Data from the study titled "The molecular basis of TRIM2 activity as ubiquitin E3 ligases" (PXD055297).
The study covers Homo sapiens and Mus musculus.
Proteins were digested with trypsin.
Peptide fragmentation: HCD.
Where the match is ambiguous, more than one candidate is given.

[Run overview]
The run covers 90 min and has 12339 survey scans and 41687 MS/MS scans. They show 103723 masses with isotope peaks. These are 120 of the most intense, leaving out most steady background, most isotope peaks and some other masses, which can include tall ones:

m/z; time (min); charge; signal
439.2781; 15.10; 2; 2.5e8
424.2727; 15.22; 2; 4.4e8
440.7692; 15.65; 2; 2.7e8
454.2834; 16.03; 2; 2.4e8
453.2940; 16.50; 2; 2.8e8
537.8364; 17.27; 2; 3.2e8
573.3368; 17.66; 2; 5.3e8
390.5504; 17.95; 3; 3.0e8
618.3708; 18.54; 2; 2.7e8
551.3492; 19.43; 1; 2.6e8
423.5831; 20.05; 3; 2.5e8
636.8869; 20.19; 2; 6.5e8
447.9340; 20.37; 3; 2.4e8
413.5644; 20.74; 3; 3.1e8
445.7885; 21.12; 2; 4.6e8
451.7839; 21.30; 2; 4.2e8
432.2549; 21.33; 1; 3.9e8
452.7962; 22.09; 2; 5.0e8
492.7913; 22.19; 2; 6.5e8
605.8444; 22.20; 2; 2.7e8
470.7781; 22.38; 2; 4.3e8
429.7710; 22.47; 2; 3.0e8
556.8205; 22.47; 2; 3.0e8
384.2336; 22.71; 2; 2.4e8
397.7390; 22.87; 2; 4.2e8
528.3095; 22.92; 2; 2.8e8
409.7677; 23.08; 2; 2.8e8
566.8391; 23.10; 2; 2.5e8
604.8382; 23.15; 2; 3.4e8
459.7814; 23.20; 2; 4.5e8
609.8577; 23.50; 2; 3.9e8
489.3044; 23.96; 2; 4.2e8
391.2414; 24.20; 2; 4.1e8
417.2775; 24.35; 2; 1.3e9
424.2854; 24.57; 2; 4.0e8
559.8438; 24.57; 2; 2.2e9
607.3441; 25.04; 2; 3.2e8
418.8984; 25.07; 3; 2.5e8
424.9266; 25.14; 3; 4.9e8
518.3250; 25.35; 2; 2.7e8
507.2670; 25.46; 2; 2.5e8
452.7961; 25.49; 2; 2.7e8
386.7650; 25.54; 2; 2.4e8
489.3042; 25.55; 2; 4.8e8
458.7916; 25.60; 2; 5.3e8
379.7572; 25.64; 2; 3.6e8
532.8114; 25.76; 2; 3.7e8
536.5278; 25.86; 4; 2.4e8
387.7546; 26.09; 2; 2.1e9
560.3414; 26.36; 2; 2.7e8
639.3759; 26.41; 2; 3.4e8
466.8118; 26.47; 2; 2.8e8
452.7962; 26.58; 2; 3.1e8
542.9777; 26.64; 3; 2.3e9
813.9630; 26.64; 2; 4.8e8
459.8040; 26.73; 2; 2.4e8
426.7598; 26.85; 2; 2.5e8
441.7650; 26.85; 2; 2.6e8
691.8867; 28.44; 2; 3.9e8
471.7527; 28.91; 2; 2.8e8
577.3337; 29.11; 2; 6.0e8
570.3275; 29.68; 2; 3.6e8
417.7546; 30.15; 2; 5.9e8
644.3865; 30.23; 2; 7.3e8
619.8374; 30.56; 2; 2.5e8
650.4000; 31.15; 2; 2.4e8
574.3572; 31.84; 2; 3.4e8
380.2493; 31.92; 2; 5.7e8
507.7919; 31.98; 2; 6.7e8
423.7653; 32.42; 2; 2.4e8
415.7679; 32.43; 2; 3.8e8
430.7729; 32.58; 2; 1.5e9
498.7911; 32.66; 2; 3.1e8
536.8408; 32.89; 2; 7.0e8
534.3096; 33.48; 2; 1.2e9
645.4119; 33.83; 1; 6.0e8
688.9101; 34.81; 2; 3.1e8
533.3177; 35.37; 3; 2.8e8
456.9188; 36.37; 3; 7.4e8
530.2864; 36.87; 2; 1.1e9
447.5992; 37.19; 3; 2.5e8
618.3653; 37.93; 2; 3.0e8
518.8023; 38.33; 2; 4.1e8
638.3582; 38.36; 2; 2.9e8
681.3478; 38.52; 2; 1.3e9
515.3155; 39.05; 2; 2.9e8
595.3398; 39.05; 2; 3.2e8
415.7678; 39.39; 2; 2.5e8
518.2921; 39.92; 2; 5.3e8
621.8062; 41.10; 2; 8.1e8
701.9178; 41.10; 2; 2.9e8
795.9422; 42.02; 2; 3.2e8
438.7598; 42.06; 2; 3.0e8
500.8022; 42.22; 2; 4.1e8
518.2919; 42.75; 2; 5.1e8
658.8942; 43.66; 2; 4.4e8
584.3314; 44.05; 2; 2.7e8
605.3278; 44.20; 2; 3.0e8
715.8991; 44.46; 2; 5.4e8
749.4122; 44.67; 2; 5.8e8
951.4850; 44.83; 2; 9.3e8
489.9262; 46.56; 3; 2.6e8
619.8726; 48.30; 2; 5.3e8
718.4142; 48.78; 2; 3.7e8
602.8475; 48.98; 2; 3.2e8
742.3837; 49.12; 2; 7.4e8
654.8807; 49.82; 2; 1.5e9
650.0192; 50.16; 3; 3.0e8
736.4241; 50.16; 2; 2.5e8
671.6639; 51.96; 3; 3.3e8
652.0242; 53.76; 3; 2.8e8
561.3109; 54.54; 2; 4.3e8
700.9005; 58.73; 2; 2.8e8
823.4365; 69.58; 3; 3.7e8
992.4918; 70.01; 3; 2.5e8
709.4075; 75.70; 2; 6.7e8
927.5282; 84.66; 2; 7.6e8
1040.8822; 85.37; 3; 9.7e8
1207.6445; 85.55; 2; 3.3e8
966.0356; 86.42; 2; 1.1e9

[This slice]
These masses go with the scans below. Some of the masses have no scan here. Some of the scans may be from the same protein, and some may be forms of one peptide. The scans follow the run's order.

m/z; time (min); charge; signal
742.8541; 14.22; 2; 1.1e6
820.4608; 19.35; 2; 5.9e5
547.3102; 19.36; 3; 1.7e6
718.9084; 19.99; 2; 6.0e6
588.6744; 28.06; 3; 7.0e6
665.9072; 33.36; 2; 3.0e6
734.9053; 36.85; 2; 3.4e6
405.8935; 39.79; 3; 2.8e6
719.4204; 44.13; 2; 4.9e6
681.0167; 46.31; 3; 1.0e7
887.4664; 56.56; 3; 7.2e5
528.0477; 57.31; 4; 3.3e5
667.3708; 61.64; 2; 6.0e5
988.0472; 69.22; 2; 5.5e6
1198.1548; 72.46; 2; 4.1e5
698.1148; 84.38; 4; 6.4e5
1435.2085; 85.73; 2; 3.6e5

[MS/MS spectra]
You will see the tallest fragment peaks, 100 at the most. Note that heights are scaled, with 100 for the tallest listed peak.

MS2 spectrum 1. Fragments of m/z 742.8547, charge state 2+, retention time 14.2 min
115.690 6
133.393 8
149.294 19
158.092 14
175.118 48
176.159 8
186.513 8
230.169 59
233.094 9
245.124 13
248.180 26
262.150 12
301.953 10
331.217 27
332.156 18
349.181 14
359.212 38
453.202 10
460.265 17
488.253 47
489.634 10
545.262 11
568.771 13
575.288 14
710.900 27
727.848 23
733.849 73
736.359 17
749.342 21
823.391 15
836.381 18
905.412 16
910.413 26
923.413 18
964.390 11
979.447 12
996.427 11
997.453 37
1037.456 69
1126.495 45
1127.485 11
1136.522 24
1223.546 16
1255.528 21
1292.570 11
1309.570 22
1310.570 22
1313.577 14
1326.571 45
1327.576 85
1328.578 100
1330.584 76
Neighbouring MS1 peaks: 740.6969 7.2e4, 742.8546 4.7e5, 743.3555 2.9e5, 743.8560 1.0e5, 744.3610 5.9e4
What each peak is: 158.09 -> y1-17, 175.12 -> y1, 230.17 -> tag ion, 245.12 -> y2-17, 262.15 -> y2, 331.22 -> a1, 332.16 -> y3-17, 349.18 -> y3, 359.21 -> b1, 460.27 -> a2, 488.25 -> b2, 545.26 -> y5-17, 575.29 -> b3, 733.85 -> prec-18^2+, 736.36 -> y7, 749.34 -> b5, 823.39 -> y8, 836.38 -> b6, 905.41 -> b7-18, 910.41 -> y9, 923.41 -> b7, 979.45 -> y10-18, 997.45 -> y10, 1037.46 -> b8, 1126.50 -> y11, 1136.52 -> b9, 1223.55 -> b10, 1292.57 -> b11-18
Assignment: [+229.1629]-EESSSSSNVSSR
Posterior probability: 0.99
From: Transcription elongation factor A protein 1 (Tcea1, P10711)

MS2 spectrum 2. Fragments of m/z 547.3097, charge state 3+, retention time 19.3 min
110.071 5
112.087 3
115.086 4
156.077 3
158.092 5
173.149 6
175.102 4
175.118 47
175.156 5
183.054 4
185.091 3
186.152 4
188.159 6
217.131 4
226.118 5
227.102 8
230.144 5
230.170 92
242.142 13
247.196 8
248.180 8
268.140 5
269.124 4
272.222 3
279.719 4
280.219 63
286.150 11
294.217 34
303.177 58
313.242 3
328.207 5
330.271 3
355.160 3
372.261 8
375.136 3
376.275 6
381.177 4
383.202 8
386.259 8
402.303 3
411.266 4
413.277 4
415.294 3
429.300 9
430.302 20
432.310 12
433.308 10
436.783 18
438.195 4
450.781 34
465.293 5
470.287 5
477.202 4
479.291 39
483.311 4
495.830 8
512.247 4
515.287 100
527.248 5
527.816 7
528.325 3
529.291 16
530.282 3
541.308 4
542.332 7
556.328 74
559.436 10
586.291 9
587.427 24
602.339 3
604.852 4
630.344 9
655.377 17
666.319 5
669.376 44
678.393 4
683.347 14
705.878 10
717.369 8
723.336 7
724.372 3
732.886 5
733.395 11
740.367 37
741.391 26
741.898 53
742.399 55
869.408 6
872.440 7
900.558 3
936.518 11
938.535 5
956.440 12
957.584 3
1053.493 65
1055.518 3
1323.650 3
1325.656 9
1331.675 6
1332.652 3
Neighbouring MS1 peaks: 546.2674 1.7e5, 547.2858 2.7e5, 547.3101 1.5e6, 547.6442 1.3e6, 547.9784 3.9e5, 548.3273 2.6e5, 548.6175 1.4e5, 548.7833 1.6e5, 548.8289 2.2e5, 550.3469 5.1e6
What each peak is: 112.09 -> Imm-R-17, 158.09 -> y1-17, 175.12 -> y1, 185.09 -> PS internal, 227.10 -> PE internal, 230.17 -> tag ion, 286.15 -> y2-17, 294.22 -> b1^2+, 303.18 -> y2, 355.16 -> PEQ internal, 381.18 -> PGPE internal, 386.26 -> b3^2+, 450.78 -> b4^2+, 470.29 -> b5-18^2+, 479.29 -> b5^2+, 512.25 -> y4-17, 527.25 -> y10^2+, 527.82 -> b6^2+, 541.31 -> prec-18^3+, 556.33 -> b7^2+, 559.44 -> a1, 586.29 -> y5, 587.43 -> b1, 604.85 -> b8^2+, 666.32 -> y6-17, 669.38 -> b9^2+, 683.35 -> y6, 723.34 -> y7-17, 740.37 -> y7, 869.41 -> y8, 900.56 -> b4, 956.44 -> y9, 957.58 -> b5, 1053.49 -> y10
Assignment: [+229.1629]-K[+229.1629]PSEGPGPEQR
Posterior probability: 0.99
From: Rho guanine nucleotide exchange factor 11 (Arhgef11, Q68FM7)

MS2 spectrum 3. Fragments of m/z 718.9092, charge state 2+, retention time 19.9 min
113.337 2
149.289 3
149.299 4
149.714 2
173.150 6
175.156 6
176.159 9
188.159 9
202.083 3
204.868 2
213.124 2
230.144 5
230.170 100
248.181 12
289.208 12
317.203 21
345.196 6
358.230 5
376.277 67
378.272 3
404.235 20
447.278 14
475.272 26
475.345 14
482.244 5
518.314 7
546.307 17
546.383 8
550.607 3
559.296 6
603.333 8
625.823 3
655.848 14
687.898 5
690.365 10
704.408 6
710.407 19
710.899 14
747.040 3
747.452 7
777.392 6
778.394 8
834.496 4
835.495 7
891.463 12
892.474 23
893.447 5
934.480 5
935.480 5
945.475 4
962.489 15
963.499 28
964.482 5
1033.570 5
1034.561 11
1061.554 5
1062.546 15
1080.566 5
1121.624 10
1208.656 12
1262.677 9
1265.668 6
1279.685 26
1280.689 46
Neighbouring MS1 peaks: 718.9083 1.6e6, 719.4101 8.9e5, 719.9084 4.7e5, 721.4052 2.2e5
What each peak is: 230.17 -> tag ion, 289.21 -> a1, 317.20 -> b1, 376.28 -> y1, 404.24 -> b2, 447.28 -> a3, 475.27 -> b3, 475.35 -> y2, 518.31 -> a4, 546.31 -> b4, 546.38 -> y3, 603.33 -> b5, 690.37 -> b6, 710.41 -> prec-17^2+, 747.45 -> y5, 777.39 -> b7, 834.50 -> y6, 934.48 -> a9, 935.48 -> a9 M+1, 962.49 -> b9, 1033.57 -> y9, 1061.55 -> b10
Assignment: [+229.1629]-SSAAGSSNAVK[+229.1629]
Posterior probability: 0.99
From: Rab-like protein 3 (Rabl3, Q9D4V7)

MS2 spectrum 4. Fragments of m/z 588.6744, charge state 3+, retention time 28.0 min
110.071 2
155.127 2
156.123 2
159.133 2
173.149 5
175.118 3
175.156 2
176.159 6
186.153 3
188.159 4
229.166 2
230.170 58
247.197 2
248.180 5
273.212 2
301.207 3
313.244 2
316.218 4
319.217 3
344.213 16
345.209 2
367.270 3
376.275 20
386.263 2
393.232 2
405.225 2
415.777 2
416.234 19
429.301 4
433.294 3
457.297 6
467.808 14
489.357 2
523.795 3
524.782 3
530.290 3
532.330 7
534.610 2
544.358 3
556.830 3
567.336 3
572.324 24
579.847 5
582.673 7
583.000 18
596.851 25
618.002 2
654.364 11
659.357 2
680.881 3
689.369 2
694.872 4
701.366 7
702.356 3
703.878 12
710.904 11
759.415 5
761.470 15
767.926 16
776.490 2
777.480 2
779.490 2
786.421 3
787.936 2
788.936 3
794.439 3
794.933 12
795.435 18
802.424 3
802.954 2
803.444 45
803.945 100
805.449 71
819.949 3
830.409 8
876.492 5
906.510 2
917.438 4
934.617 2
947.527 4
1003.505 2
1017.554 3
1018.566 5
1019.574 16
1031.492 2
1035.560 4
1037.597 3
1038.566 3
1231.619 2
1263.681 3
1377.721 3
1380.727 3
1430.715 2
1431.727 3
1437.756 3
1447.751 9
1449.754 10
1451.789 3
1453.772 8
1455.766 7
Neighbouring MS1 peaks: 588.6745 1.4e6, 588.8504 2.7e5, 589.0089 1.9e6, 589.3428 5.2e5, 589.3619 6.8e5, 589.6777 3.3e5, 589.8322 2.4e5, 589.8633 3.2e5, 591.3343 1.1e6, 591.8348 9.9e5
What each peak is: 230.17 -> tag ion, 316.22 -> a1, 344.21 -> b1, 367.27 -> y2^2+, 376.28 -> y1, 415.78 -> y3-17^2+, 429.30 -> a2, 457.30 -> b2, 467.81 -> y4^2+, 532.33 -> y5^2+, 572.32 -> b3, 582.67 -> prec-18^3+, 583.00 -> prec-17^3+, 596.85 -> y6^2+, 654.36 -> y7^2+, 694.87 -> b8^2+, 701.37 -> b4, 710.90 -> y8^2+, 830.41 -> b5, 917.44 -> b6, 934.62 -> y4, 1031.49 -> b7
Assignment: [+229.1629]-NLDEESNK[+229.1629]K[+229.1629]
Posterior probability: 0.99
From: NADPH--cytochrome P450 reductase (Por, P37040)

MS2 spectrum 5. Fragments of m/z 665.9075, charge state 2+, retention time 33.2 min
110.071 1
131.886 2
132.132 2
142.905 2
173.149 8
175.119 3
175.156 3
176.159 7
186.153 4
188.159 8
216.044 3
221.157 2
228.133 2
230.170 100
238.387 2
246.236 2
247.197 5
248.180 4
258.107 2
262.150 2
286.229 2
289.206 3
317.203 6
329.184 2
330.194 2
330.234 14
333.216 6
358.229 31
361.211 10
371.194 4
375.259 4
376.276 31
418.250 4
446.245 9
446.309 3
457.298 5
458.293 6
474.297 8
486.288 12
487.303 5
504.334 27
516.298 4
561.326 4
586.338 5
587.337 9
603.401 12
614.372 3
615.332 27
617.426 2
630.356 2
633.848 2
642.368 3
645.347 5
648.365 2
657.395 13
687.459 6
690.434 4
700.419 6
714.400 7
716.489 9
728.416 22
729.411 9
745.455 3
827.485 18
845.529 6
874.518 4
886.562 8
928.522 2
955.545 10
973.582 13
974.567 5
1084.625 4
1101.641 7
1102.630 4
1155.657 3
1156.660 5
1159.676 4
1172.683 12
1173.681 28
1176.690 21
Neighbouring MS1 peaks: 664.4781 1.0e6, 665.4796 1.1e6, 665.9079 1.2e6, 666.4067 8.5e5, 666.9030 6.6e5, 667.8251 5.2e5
What each peak is: 230.17 -> tag ion, 330.23 -> a1, 358.23 -> b1, 371.19 -> QEL internal, 376.28 -> y1, 458.29 -> a2, 486.29 -> b2, 487.30 -> y6^2+, 504.33 -> y2, 587.34 -> a3, 603.40 -> y3, 615.33 -> b3, 657.40 -> prec-17^2+, 700.42 -> a4, 716.49 -> y4, 728.42 -> b4, 827.49 -> b5, 845.53 -> y5, 955.55 -> b6, 973.58 -> y6
Assignment: [+229.1629]-QQELVQK[+229.1629]
Posterior probability: 0.98
From: Myotubularin-related protein 5 (Sbf1, Q6ZPE2)

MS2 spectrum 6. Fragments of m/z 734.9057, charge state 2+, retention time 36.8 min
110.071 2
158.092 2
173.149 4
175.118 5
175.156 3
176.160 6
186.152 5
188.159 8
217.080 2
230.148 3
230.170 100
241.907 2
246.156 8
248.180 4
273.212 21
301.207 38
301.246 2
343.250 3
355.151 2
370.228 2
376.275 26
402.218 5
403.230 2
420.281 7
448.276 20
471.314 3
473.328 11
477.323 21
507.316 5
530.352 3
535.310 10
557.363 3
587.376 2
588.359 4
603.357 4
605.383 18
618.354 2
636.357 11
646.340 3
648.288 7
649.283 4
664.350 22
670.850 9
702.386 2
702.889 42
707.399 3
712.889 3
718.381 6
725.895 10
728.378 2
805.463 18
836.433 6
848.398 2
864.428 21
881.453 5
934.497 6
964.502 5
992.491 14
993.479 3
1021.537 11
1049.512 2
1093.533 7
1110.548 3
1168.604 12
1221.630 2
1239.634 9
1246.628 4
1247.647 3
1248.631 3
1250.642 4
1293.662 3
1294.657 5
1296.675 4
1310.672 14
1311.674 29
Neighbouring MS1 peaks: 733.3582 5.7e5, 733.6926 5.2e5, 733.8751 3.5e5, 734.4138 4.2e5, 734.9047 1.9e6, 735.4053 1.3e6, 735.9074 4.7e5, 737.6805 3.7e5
What each peak is: 217.08 -> SE internal, 230.17 -> tag ion, 273.21 -> a1, 301.21 -> b1, 376.28 -> y1, 420.28 -> a2, 448.28 -> b2, 477.32 -> y2, 507.32 -> a3, 535.31 -> b3, 587.38 -> y3-18, 588.36 -> y3-17, 605.38 -> y3, 636.36 -> a4, 646.34 -> b4-18, 664.35 -> b4, 725.90 -> prec-18^2+, 805.46 -> y5, 836.43 -> a6, 864.43 -> b6, 934.50 -> y6, 992.49 -> b7, 1021.54 -> y7, 1093.53 -> b8, 1168.60 -> y8
Assignment: [+229.1629]-AFSEAEQTK[+229.1629]
Posterior probability: 0.99
From: eIF5-mimic protein 1 (Bzw2, Q91VK1)

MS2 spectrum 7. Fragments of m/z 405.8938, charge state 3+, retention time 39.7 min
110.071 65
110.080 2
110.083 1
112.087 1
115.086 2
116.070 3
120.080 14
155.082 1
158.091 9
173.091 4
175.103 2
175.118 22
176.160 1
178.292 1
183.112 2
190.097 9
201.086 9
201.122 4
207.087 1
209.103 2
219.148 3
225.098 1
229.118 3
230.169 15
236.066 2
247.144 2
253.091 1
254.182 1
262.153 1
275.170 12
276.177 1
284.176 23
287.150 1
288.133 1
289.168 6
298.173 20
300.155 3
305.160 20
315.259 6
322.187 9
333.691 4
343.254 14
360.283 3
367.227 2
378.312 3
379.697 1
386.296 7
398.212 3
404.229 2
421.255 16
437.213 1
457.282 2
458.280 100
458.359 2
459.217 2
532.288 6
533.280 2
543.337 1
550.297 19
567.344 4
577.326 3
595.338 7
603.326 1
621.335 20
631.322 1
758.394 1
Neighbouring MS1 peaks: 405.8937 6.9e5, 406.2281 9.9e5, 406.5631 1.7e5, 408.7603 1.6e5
What each peak is: 110.07 -> Imm-H, 112.09 -> Imm-R-17, 120.08 -> Imm-F, 158.09 -> y1-17, 173.09 -> AE-28 internal, 175.12 -> y1, 201.09 -> AE internal, 201.12 -> EV-28 internal, 209.10 -> HA internal, 219.15 -> VF-28 internal, 225.10 -> DH-28 internal, 229.12 -> EV internal, 230.17 -> tag ion, 247.14 -> VF internal, 253.09 -> DH internal, 289.17 -> b3-18^2+, 298.17 -> b3^2+, 300.16 -> AEV internal, 305.16 -> y2-17, 315.26 -> a1, 322.19 -> y2, 333.69 -> b4^2+, 343.25 -> b1, 379.70 -> y6^2+, 398.21 -> b5^2+, 404.23 -> y3-17, 421.26 -> y3, 437.21 -> y7^2+, 458.28 -> b2, 532.29 -> y4-18, 550.30 -> y4, 567.34 -> a3, 577.33 -> b3-18, 595.34 -> b3, 603.33 -> y5-18, 621.34 -> y5, 758.39 -> y6
Assignment: [+229.1629]-LDHAEVFR
Posterior probability: 0.99
From: Myotubularin-related protein 5 (Sbf1, Q6ZPE2)

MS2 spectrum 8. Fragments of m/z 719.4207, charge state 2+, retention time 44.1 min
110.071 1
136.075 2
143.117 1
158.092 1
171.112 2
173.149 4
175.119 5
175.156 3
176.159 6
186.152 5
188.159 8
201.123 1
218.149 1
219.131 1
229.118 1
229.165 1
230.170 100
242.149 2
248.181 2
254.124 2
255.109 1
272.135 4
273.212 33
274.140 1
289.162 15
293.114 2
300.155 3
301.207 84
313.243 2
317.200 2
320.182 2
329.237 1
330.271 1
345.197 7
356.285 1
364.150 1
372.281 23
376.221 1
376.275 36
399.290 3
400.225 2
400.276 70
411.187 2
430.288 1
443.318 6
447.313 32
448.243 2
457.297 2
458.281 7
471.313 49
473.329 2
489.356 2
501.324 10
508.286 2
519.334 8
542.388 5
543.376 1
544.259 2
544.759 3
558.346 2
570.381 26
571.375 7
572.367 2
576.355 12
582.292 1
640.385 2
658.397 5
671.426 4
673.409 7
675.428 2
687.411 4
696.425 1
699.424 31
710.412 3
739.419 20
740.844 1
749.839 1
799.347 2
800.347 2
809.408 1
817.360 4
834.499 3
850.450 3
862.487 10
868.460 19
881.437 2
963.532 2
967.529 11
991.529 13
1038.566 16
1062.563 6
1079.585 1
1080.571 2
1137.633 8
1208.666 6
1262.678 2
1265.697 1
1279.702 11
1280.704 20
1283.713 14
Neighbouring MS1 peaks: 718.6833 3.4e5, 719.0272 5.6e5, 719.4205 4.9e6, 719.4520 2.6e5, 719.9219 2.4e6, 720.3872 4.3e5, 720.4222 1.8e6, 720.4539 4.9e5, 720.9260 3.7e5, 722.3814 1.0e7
What each peak is: 136.08 -> Imm-Y, 143.12 -> VA-28 internal, 171.11 -> VA internal, 201.12 -> VE-28 internal, 229.12 -> VE internal, 230.17 -> tag ion, 273.21 -> a1, 293.11 -> EY internal, 300.16 -> AVE internal, 301.21 -> b1, 364.15 -> YEA internal, 372.28 -> a2, 376.28 -> y1, 400.28 -> b2, 430.29 -> y2-17, 443.32 -> a3, 447.31 -> y2, 471.31 -> b3, 542.39 -> a4, 558.35 -> y3-18, 570.38 -> b4, 576.36 -> y3, 671.43 -> a5, 699.42 -> b5, 710.41 -> prec-18^2+, 739.42 -> y4, 850.45 -> y5-18, 862.49 -> b6, 868.46 -> y5, 963.53 -> a7, 967.53 -> y6, 991.53 -> b7, 1038.57 -> y7, 1062.56 -> b8, 1137.63 -> y8
Assignment: [+229.1629]-AVAVEYEAK[+229.1629]
Posterior probability: 0.99
From: NADPH--cytochrome P450 reductase (Por, P37040)

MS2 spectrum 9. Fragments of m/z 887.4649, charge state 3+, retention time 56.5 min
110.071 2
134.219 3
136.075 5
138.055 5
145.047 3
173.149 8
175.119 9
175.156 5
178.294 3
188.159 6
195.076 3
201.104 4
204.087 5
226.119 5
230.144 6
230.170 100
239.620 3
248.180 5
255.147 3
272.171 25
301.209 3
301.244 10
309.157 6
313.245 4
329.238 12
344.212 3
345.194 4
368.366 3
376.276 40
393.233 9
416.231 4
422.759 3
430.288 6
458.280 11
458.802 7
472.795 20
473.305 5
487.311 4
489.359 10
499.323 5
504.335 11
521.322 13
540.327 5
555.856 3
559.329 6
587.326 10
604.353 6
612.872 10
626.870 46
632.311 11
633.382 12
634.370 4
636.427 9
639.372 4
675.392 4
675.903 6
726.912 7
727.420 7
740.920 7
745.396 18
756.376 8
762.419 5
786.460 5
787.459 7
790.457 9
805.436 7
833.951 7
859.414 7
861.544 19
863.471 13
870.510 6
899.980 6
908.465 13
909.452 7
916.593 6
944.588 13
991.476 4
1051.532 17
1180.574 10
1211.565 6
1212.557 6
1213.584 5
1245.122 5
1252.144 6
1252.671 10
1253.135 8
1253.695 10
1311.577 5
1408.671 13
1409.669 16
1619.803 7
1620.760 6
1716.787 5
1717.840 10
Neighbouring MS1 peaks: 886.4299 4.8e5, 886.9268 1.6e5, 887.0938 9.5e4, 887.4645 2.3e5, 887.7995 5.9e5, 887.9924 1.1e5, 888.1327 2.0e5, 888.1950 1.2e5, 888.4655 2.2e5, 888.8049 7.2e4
What each peak is: 230.17 -> tag ion, 301.24 -> a1, 309.16 -> PPN internal, 329.24 -> b1, 376.28 -> y1, 430.29 -> a2, 458.28 -> b2, 472.80 -> b4^2+, 487.31 -> y2-17, 504.34 -> y2, 521.32 -> b5^2+, 559.33 -> a3, 587.33 -> b3, 626.87 -> b7^2+, 633.38 -> y3, 675.39 -> b8^2+, 740.92 -> b9^2+, 745.40 -> y4-17, 762.42 -> y4, 805.44 -> b10^2+, 833.95 -> b11^2+, 863.47 -> y5, 916.59 -> a4, 944.59 -> b4, 1051.53 -> y7, 1180.57 -> y8, 1408.67 -> y10, 1409.67 -> y10 M+1
Assignment: [+229.1629]-VEEK[+229.1629]PPNPMEGMTEEQK[+229.1629]
Posterior probability: 0.99
From: Chaperone Ric-8A (Ric8a, Q3TIR3)

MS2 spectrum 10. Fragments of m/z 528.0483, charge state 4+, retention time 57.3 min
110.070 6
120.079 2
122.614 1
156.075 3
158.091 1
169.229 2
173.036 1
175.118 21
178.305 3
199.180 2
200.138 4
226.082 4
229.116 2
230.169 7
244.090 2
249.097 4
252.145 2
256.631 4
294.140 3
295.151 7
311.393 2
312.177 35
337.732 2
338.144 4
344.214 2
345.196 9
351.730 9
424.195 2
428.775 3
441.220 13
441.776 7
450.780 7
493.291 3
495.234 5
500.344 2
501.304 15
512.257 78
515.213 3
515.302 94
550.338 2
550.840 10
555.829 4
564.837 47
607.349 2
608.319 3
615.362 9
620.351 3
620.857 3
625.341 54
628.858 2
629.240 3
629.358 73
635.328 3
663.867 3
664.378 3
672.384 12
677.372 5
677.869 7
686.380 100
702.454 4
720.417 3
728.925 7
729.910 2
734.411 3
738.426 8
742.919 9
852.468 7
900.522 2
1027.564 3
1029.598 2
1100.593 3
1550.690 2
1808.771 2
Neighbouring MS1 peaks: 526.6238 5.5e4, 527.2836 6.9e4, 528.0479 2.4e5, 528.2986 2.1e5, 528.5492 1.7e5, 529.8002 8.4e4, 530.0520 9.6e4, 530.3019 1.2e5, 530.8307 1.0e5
What each peak is: 110.07 -> Imm-H, 158.09 -> y1-17, 175.12 -> y1, 226.08 -> EN-18 internal, 229.12 -> EV internal, 230.17 -> tag ion, 244.09 -> EN internal, 256.63 -> y4^2+, 295.15 -> y2-17, 312.18 -> y2, 338.14 -> AEH internal, 345.20 -> b1, 351.73 -> b2^2+, 424.20 -> y3-17, 441.22 -> y3, 441.78 -> b4-18^2+, 450.78 -> b4^2+, 495.23 -> y4-17, 512.26 -> y4, 515.30 -> b5^2+, 555.83 -> b6-18^2+, 564.84 -> b6^2+, 608.32 -> y5-17, 620.35 -> b7-18^2+, 620.86 -> b7-18^2+ M+1, 625.34 -> y5, 629.36 -> b7^2+, 677.37 -> b8-18^2+, 677.87 -> b8-17^2+, 686.38 -> b8^2+, 702.45 -> b2, 720.42 -> y6-18, 734.41 -> b9-17^2+, 738.43 -> y6, 742.92 -> b9^2+, 852.47 -> y7, 1029.60 -> b5
Assignment: [+229.1629]-DK[+229.1629]PTEVENLLAEHR
Posterior probability: 0.99
From: 6-phosphofructo-2-kinase/fructose-2,6-bisphosphatase 2 (Q8CDS6)

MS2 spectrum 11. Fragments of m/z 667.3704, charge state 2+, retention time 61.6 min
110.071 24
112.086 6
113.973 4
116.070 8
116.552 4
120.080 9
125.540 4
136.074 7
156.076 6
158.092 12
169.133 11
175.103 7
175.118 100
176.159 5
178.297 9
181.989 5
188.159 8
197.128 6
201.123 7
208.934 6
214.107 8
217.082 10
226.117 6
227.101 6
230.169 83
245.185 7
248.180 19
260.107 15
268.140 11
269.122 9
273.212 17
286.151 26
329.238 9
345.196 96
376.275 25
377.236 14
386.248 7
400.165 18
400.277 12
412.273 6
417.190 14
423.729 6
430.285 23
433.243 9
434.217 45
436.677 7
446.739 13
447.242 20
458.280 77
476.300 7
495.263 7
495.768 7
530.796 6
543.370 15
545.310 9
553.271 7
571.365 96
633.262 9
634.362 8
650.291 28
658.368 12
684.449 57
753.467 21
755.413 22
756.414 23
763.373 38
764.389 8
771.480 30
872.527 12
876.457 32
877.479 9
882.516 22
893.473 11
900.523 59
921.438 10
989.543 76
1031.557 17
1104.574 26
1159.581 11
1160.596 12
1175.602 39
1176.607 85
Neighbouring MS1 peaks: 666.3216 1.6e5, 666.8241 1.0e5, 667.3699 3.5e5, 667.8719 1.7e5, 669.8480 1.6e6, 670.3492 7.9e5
What each peak is: 112.09 -> Imm-R-17, 158.09 -> y1-17, 175.12 -> y1, 201.12 -> IS internal, 217.08 -> SE internal, 230.17 -> tag ion, 260.11 -> MQ internal, 286.15 -> y2-17, 345.20 -> b1, 417.19 -> y3-17, 430.29 -> a2, 434.22 -> y3, 458.28 -> b2, 543.37 -> a3, 571.37 -> b3, 633.26 -> y5-17, 650.29 -> y5, 658.37 -> prec-18^2+, 684.45 -> b4, 753.47 -> b5-18, 763.37 -> y6, 771.48 -> b5, 872.53 -> a6, 876.46 -> y7, 882.52 -> b6-18, 900.52 -> b6, 989.54 -> y8, 1031.56 -> b7
Assignment: [+229.1629]-DLIISEMQR
Posterior probability: 0.99
From: Rho guanine nucleotide exchange factor 11 (Arhgef11, Q68FM7)

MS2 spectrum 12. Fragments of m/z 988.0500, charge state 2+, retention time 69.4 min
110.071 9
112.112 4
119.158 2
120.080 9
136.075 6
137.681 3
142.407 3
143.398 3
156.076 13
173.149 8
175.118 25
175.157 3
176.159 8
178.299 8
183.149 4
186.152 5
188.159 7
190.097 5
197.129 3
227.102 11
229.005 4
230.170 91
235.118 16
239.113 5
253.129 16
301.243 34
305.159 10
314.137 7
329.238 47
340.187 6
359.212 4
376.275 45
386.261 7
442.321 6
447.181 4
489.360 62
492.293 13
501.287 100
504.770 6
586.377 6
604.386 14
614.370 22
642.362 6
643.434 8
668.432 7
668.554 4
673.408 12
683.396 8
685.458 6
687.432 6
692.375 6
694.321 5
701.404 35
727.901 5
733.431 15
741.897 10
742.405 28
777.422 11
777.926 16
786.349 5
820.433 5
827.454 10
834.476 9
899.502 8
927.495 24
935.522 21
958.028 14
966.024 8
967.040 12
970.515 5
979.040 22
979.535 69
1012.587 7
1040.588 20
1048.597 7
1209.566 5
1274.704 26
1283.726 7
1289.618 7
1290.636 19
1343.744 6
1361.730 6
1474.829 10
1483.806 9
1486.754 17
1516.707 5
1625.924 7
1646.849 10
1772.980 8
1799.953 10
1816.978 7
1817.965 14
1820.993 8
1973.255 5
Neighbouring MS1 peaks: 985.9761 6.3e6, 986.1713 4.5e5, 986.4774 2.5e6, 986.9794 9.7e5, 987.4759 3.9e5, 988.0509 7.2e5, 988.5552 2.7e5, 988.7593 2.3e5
What each peak is: 227.10 -> PE internal, 230.17 -> tag ion, 301.24 -> a1, 314.14 -> SPE internal, 329.24 -> b1, 340.19 -> PEI internal, 376.28 -> y1, 386.26 -> b2, 489.36 -> y2, 501.29 -> b3, 586.38 -> y3-18, 604.39 -> y3, 614.37 -> b4, 673.41 -> a5, 683.40 -> b5-18, 701.40 -> b5, 733.43 -> y4, 834.48 -> y5, 899.50 -> a7, 927.50 -> b7, 935.52 -> y6, 979.04 -> prec-18^2+, 979.54 -> prec-17^2+, 1012.59 -> a8, 1040.59 -> b8, 1048.60 -> y7, 1274.70 -> y9, 1361.73 -> y10, 1474.83 -> y11, 1486.75 -> b12, 1646.85 -> y13
Assignment: [+229.1629]-VGDLSPEITTEDIK[+229.1629]
Posterior probability: 0.99
From: Cytotoxic granule associated RNA binding protein TIA1 (Tia1, P52912) (or a close relative)

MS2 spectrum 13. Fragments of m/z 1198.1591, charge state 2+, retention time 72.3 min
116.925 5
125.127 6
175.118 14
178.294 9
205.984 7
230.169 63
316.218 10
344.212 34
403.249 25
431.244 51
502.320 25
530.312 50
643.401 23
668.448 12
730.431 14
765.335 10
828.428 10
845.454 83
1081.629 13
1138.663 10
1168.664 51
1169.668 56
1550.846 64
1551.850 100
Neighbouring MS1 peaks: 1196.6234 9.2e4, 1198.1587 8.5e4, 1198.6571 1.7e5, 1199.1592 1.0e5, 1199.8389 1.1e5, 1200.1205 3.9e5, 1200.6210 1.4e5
What each peak is: 175.12 -> y1, 230.17 -> tag ion, 316.22 -> a1, 344.21 -> b1, 403.25 -> a2, 431.24 -> b2, 502.32 -> a3, 530.31 -> b3, 643.40 -> b4, 668.45 -> y6, 730.43 -> b5, 828.43 -> b6-17, 845.45 -> b6, 1081.63 -> y10, 1168.66 -> y11, 1169.67 -> y11 M+1, 1550.85 -> y15, 1551.85 -> y15 M+1
Assignment: [+229.1629]-NSVLSDPGLDSPQTSPVILAR
Posterior probability: 0.99
From: Rho guanine nucleotide exchange factor 11 (Arhgef11, Q68FM7)

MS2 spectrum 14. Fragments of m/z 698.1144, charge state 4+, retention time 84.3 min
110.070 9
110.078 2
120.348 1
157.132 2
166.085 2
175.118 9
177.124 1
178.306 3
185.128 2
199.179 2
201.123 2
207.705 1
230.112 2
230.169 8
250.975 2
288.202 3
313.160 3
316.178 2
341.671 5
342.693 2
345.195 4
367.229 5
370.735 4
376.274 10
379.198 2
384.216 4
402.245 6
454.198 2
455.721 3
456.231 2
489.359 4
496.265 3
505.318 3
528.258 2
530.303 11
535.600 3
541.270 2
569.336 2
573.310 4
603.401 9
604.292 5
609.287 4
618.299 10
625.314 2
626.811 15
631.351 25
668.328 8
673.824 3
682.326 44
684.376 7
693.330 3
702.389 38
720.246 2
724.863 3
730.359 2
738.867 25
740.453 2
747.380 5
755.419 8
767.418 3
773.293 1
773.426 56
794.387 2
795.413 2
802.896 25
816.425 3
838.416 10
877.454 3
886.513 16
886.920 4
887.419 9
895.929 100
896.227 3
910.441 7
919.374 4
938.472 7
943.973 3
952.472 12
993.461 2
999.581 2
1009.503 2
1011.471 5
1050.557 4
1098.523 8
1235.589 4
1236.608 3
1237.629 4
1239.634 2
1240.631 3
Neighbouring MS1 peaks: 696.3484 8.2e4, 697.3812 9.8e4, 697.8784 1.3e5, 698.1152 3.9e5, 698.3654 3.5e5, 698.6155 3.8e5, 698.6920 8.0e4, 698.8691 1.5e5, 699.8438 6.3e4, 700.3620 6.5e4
What each peak is: 110.07 -> Imm-H, 157.13 -> LA-28 internal, 175.12 -> y1, 185.13 -> LA internal, 230.11 -> TQ internal, 230.17 -> tag ion, 288.20 -> y2, 313.16 -> b3^2+, 316.18 -> y5^2+, 341.67 -> b4^2+, 342.69 -> y6-18^2+, 367.23 -> b1, 402.25 -> y3, 455.72 -> b6^2+, 496.27 -> b2, 530.30 -> y4, 535.60 -> b12^3+, 609.29 -> b9-18^2+, 618.30 -> b9^2+, 625.31 -> b3, 631.35 -> y5, 684.38 -> y6-18, 702.39 -> y6, 730.36 -> b11-17^2+, 738.87 -> b11^2+, 755.42 -> y7-18, 767.42 -> a5, 773.43 -> y7, 794.39 -> b12-17^2+, 795.41 -> b5, 802.90 -> b12^2+, 838.42 -> b13^2+, 886.51 -> y8, 886.92 -> b14-18^2+, 887.42 -> b14-17^2+, 895.93 -> b14^2+, 910.44 -> b6, 952.47 -> b15^2+, 1098.52 -> b8, 1235.59 -> b9
Assignment: [+229.1629]-HEEGLDTSHQLQADILAATQNLR
Posterior probability: 0.99
From: Transmembrane protein 119 (Tmem119, Q8R138)

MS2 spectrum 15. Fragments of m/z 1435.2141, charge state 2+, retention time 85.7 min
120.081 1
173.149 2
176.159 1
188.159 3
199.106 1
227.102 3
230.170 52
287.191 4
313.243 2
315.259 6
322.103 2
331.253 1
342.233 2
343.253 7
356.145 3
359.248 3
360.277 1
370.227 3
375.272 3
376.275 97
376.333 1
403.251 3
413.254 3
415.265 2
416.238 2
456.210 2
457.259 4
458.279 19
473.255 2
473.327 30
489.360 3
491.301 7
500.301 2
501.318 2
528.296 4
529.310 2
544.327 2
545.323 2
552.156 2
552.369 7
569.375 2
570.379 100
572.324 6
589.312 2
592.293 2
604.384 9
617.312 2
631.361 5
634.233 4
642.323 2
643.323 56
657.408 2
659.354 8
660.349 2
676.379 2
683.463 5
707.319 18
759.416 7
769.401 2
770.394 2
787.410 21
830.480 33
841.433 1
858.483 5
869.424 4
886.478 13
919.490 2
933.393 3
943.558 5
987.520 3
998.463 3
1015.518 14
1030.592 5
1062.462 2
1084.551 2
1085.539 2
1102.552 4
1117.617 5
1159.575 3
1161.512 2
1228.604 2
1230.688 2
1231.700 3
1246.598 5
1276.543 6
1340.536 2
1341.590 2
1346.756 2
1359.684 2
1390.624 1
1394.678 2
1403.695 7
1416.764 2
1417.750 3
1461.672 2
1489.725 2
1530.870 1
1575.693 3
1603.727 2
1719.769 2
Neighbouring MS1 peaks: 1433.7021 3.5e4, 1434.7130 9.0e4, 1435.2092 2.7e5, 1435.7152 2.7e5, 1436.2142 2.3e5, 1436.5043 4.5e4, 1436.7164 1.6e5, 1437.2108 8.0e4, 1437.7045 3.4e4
What each peak is: 230.17 -> tag ion, 287.19 -> b1, 356.15 -> PEE internal, 359.25 -> y1-17, 370.23 -> b2-64, 376.28 -> y1, 457.26 -> b3-64, 491.30 -> y2, 528.30 -> b4-64, 592.29 -> b4, 604.38 -> y3, 634.23 -> PEEYD internal, 643.32 -> b5-64, 707.32 -> b5, 830.48 -> y5, 943.56 -> y6, 998.46 -> b8-64, 1030.59 -> y7, 1062.46 -> b8, 1117.62 -> y8, 1230.69 -> y9, 1231.70 -> y9 M+1, 1276.54 -> b10-64, 1340.54 -> b10, 1416.76 -> y11, 1575.69 -> b13-64
Assignment: [+229.1629]-GM[+15.9949]SADPEEYDLADLSSLPEIDK[+229.1629]
Posterior probability: 0.90
From: NADPH--cytochrome P450 reductase (Por, P37040)

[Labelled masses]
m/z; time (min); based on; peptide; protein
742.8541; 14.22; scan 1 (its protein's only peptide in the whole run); [+229.1629]-EESSSSSNVSSR; Tcea1 (rests on one peptide)
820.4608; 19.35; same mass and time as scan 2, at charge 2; [+229.1629]-K[+229.1629]PSEGPGPEQR; Arhgef11
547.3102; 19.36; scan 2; [+229.1629]-K[+229.1629]PSEGPGPEQR; Arhgef11
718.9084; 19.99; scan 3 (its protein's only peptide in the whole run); [+229.1629]-SSAAGSSNAVK[+229.1629]; Rabl3 (rests on one peptide)
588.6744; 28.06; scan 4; [+229.1629]-NLDEESNK[+229.1629]K[+229.1629]; Por
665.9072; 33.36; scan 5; [+229.1629]-QQELVQK[+229.1629]; Sbf1
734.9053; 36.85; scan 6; [+229.1629]-AFSEAEQTK[+229.1629]; Bzw2
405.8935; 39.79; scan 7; [+229.1629]-LDHAEVFR; Sbf1
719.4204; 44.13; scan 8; [+229.1629]-AVAVEYEAK[+229.1629]; Por
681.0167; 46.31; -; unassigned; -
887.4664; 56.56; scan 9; [+229.1629]-VEEK[+229.1629]PPNPMEGMTEEQK[+229.1629]; Ric8a
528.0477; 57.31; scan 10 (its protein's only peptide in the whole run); [+229.1629]-DK[+229.1629]PTEVENLLAEHR; 6-phosphofructo-2-kinase/fructose-2,6-bisphosphatase 2 (Q8CDS6) (rests on one peptide)
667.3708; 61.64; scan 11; [+229.1629]-DLIISEMQR; Arhgef11
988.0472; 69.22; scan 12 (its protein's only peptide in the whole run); [+229.1629]-VGDLSPEITTEDIK[+229.1629]; Tia1 (or a close relative) (rests on one peptide)
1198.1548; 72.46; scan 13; [+229.1629]-NSVLSDPGLDSPQTSPVILAR; Arhgef11
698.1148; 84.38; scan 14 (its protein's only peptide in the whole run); [+229.1629]-HEEGLDTSHQLQADILAATQNLR; Tmem119 (rests on one peptide)
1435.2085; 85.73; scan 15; [+229.1629]-GM[+15.9949]SADPEEYDLADLSSLPEIDK[+229.1629]; Por

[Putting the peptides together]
- Scans 2, 11 and 13: 3 peptides of Rho guanine nucleotide exchange factor 11 (Arhgef11, Q68FM7). These scans cover residues 281-301, 903-911 and 1158-1168 of its 1552 residues.
- Scans 4, 8 and 15: 3 peptides of NADPH--cytochrome P450 reductase (Por, P37040). These scans cover residues 109-130, 350-358 and 473-481 of its 678 residues.
- Scans 5 and 7: 2 peptides of Myotubularin-related protein 5 (Sbf1, Q6ZPE2). These scans cover residues 139-146 and 742-748 of its 1867 residues.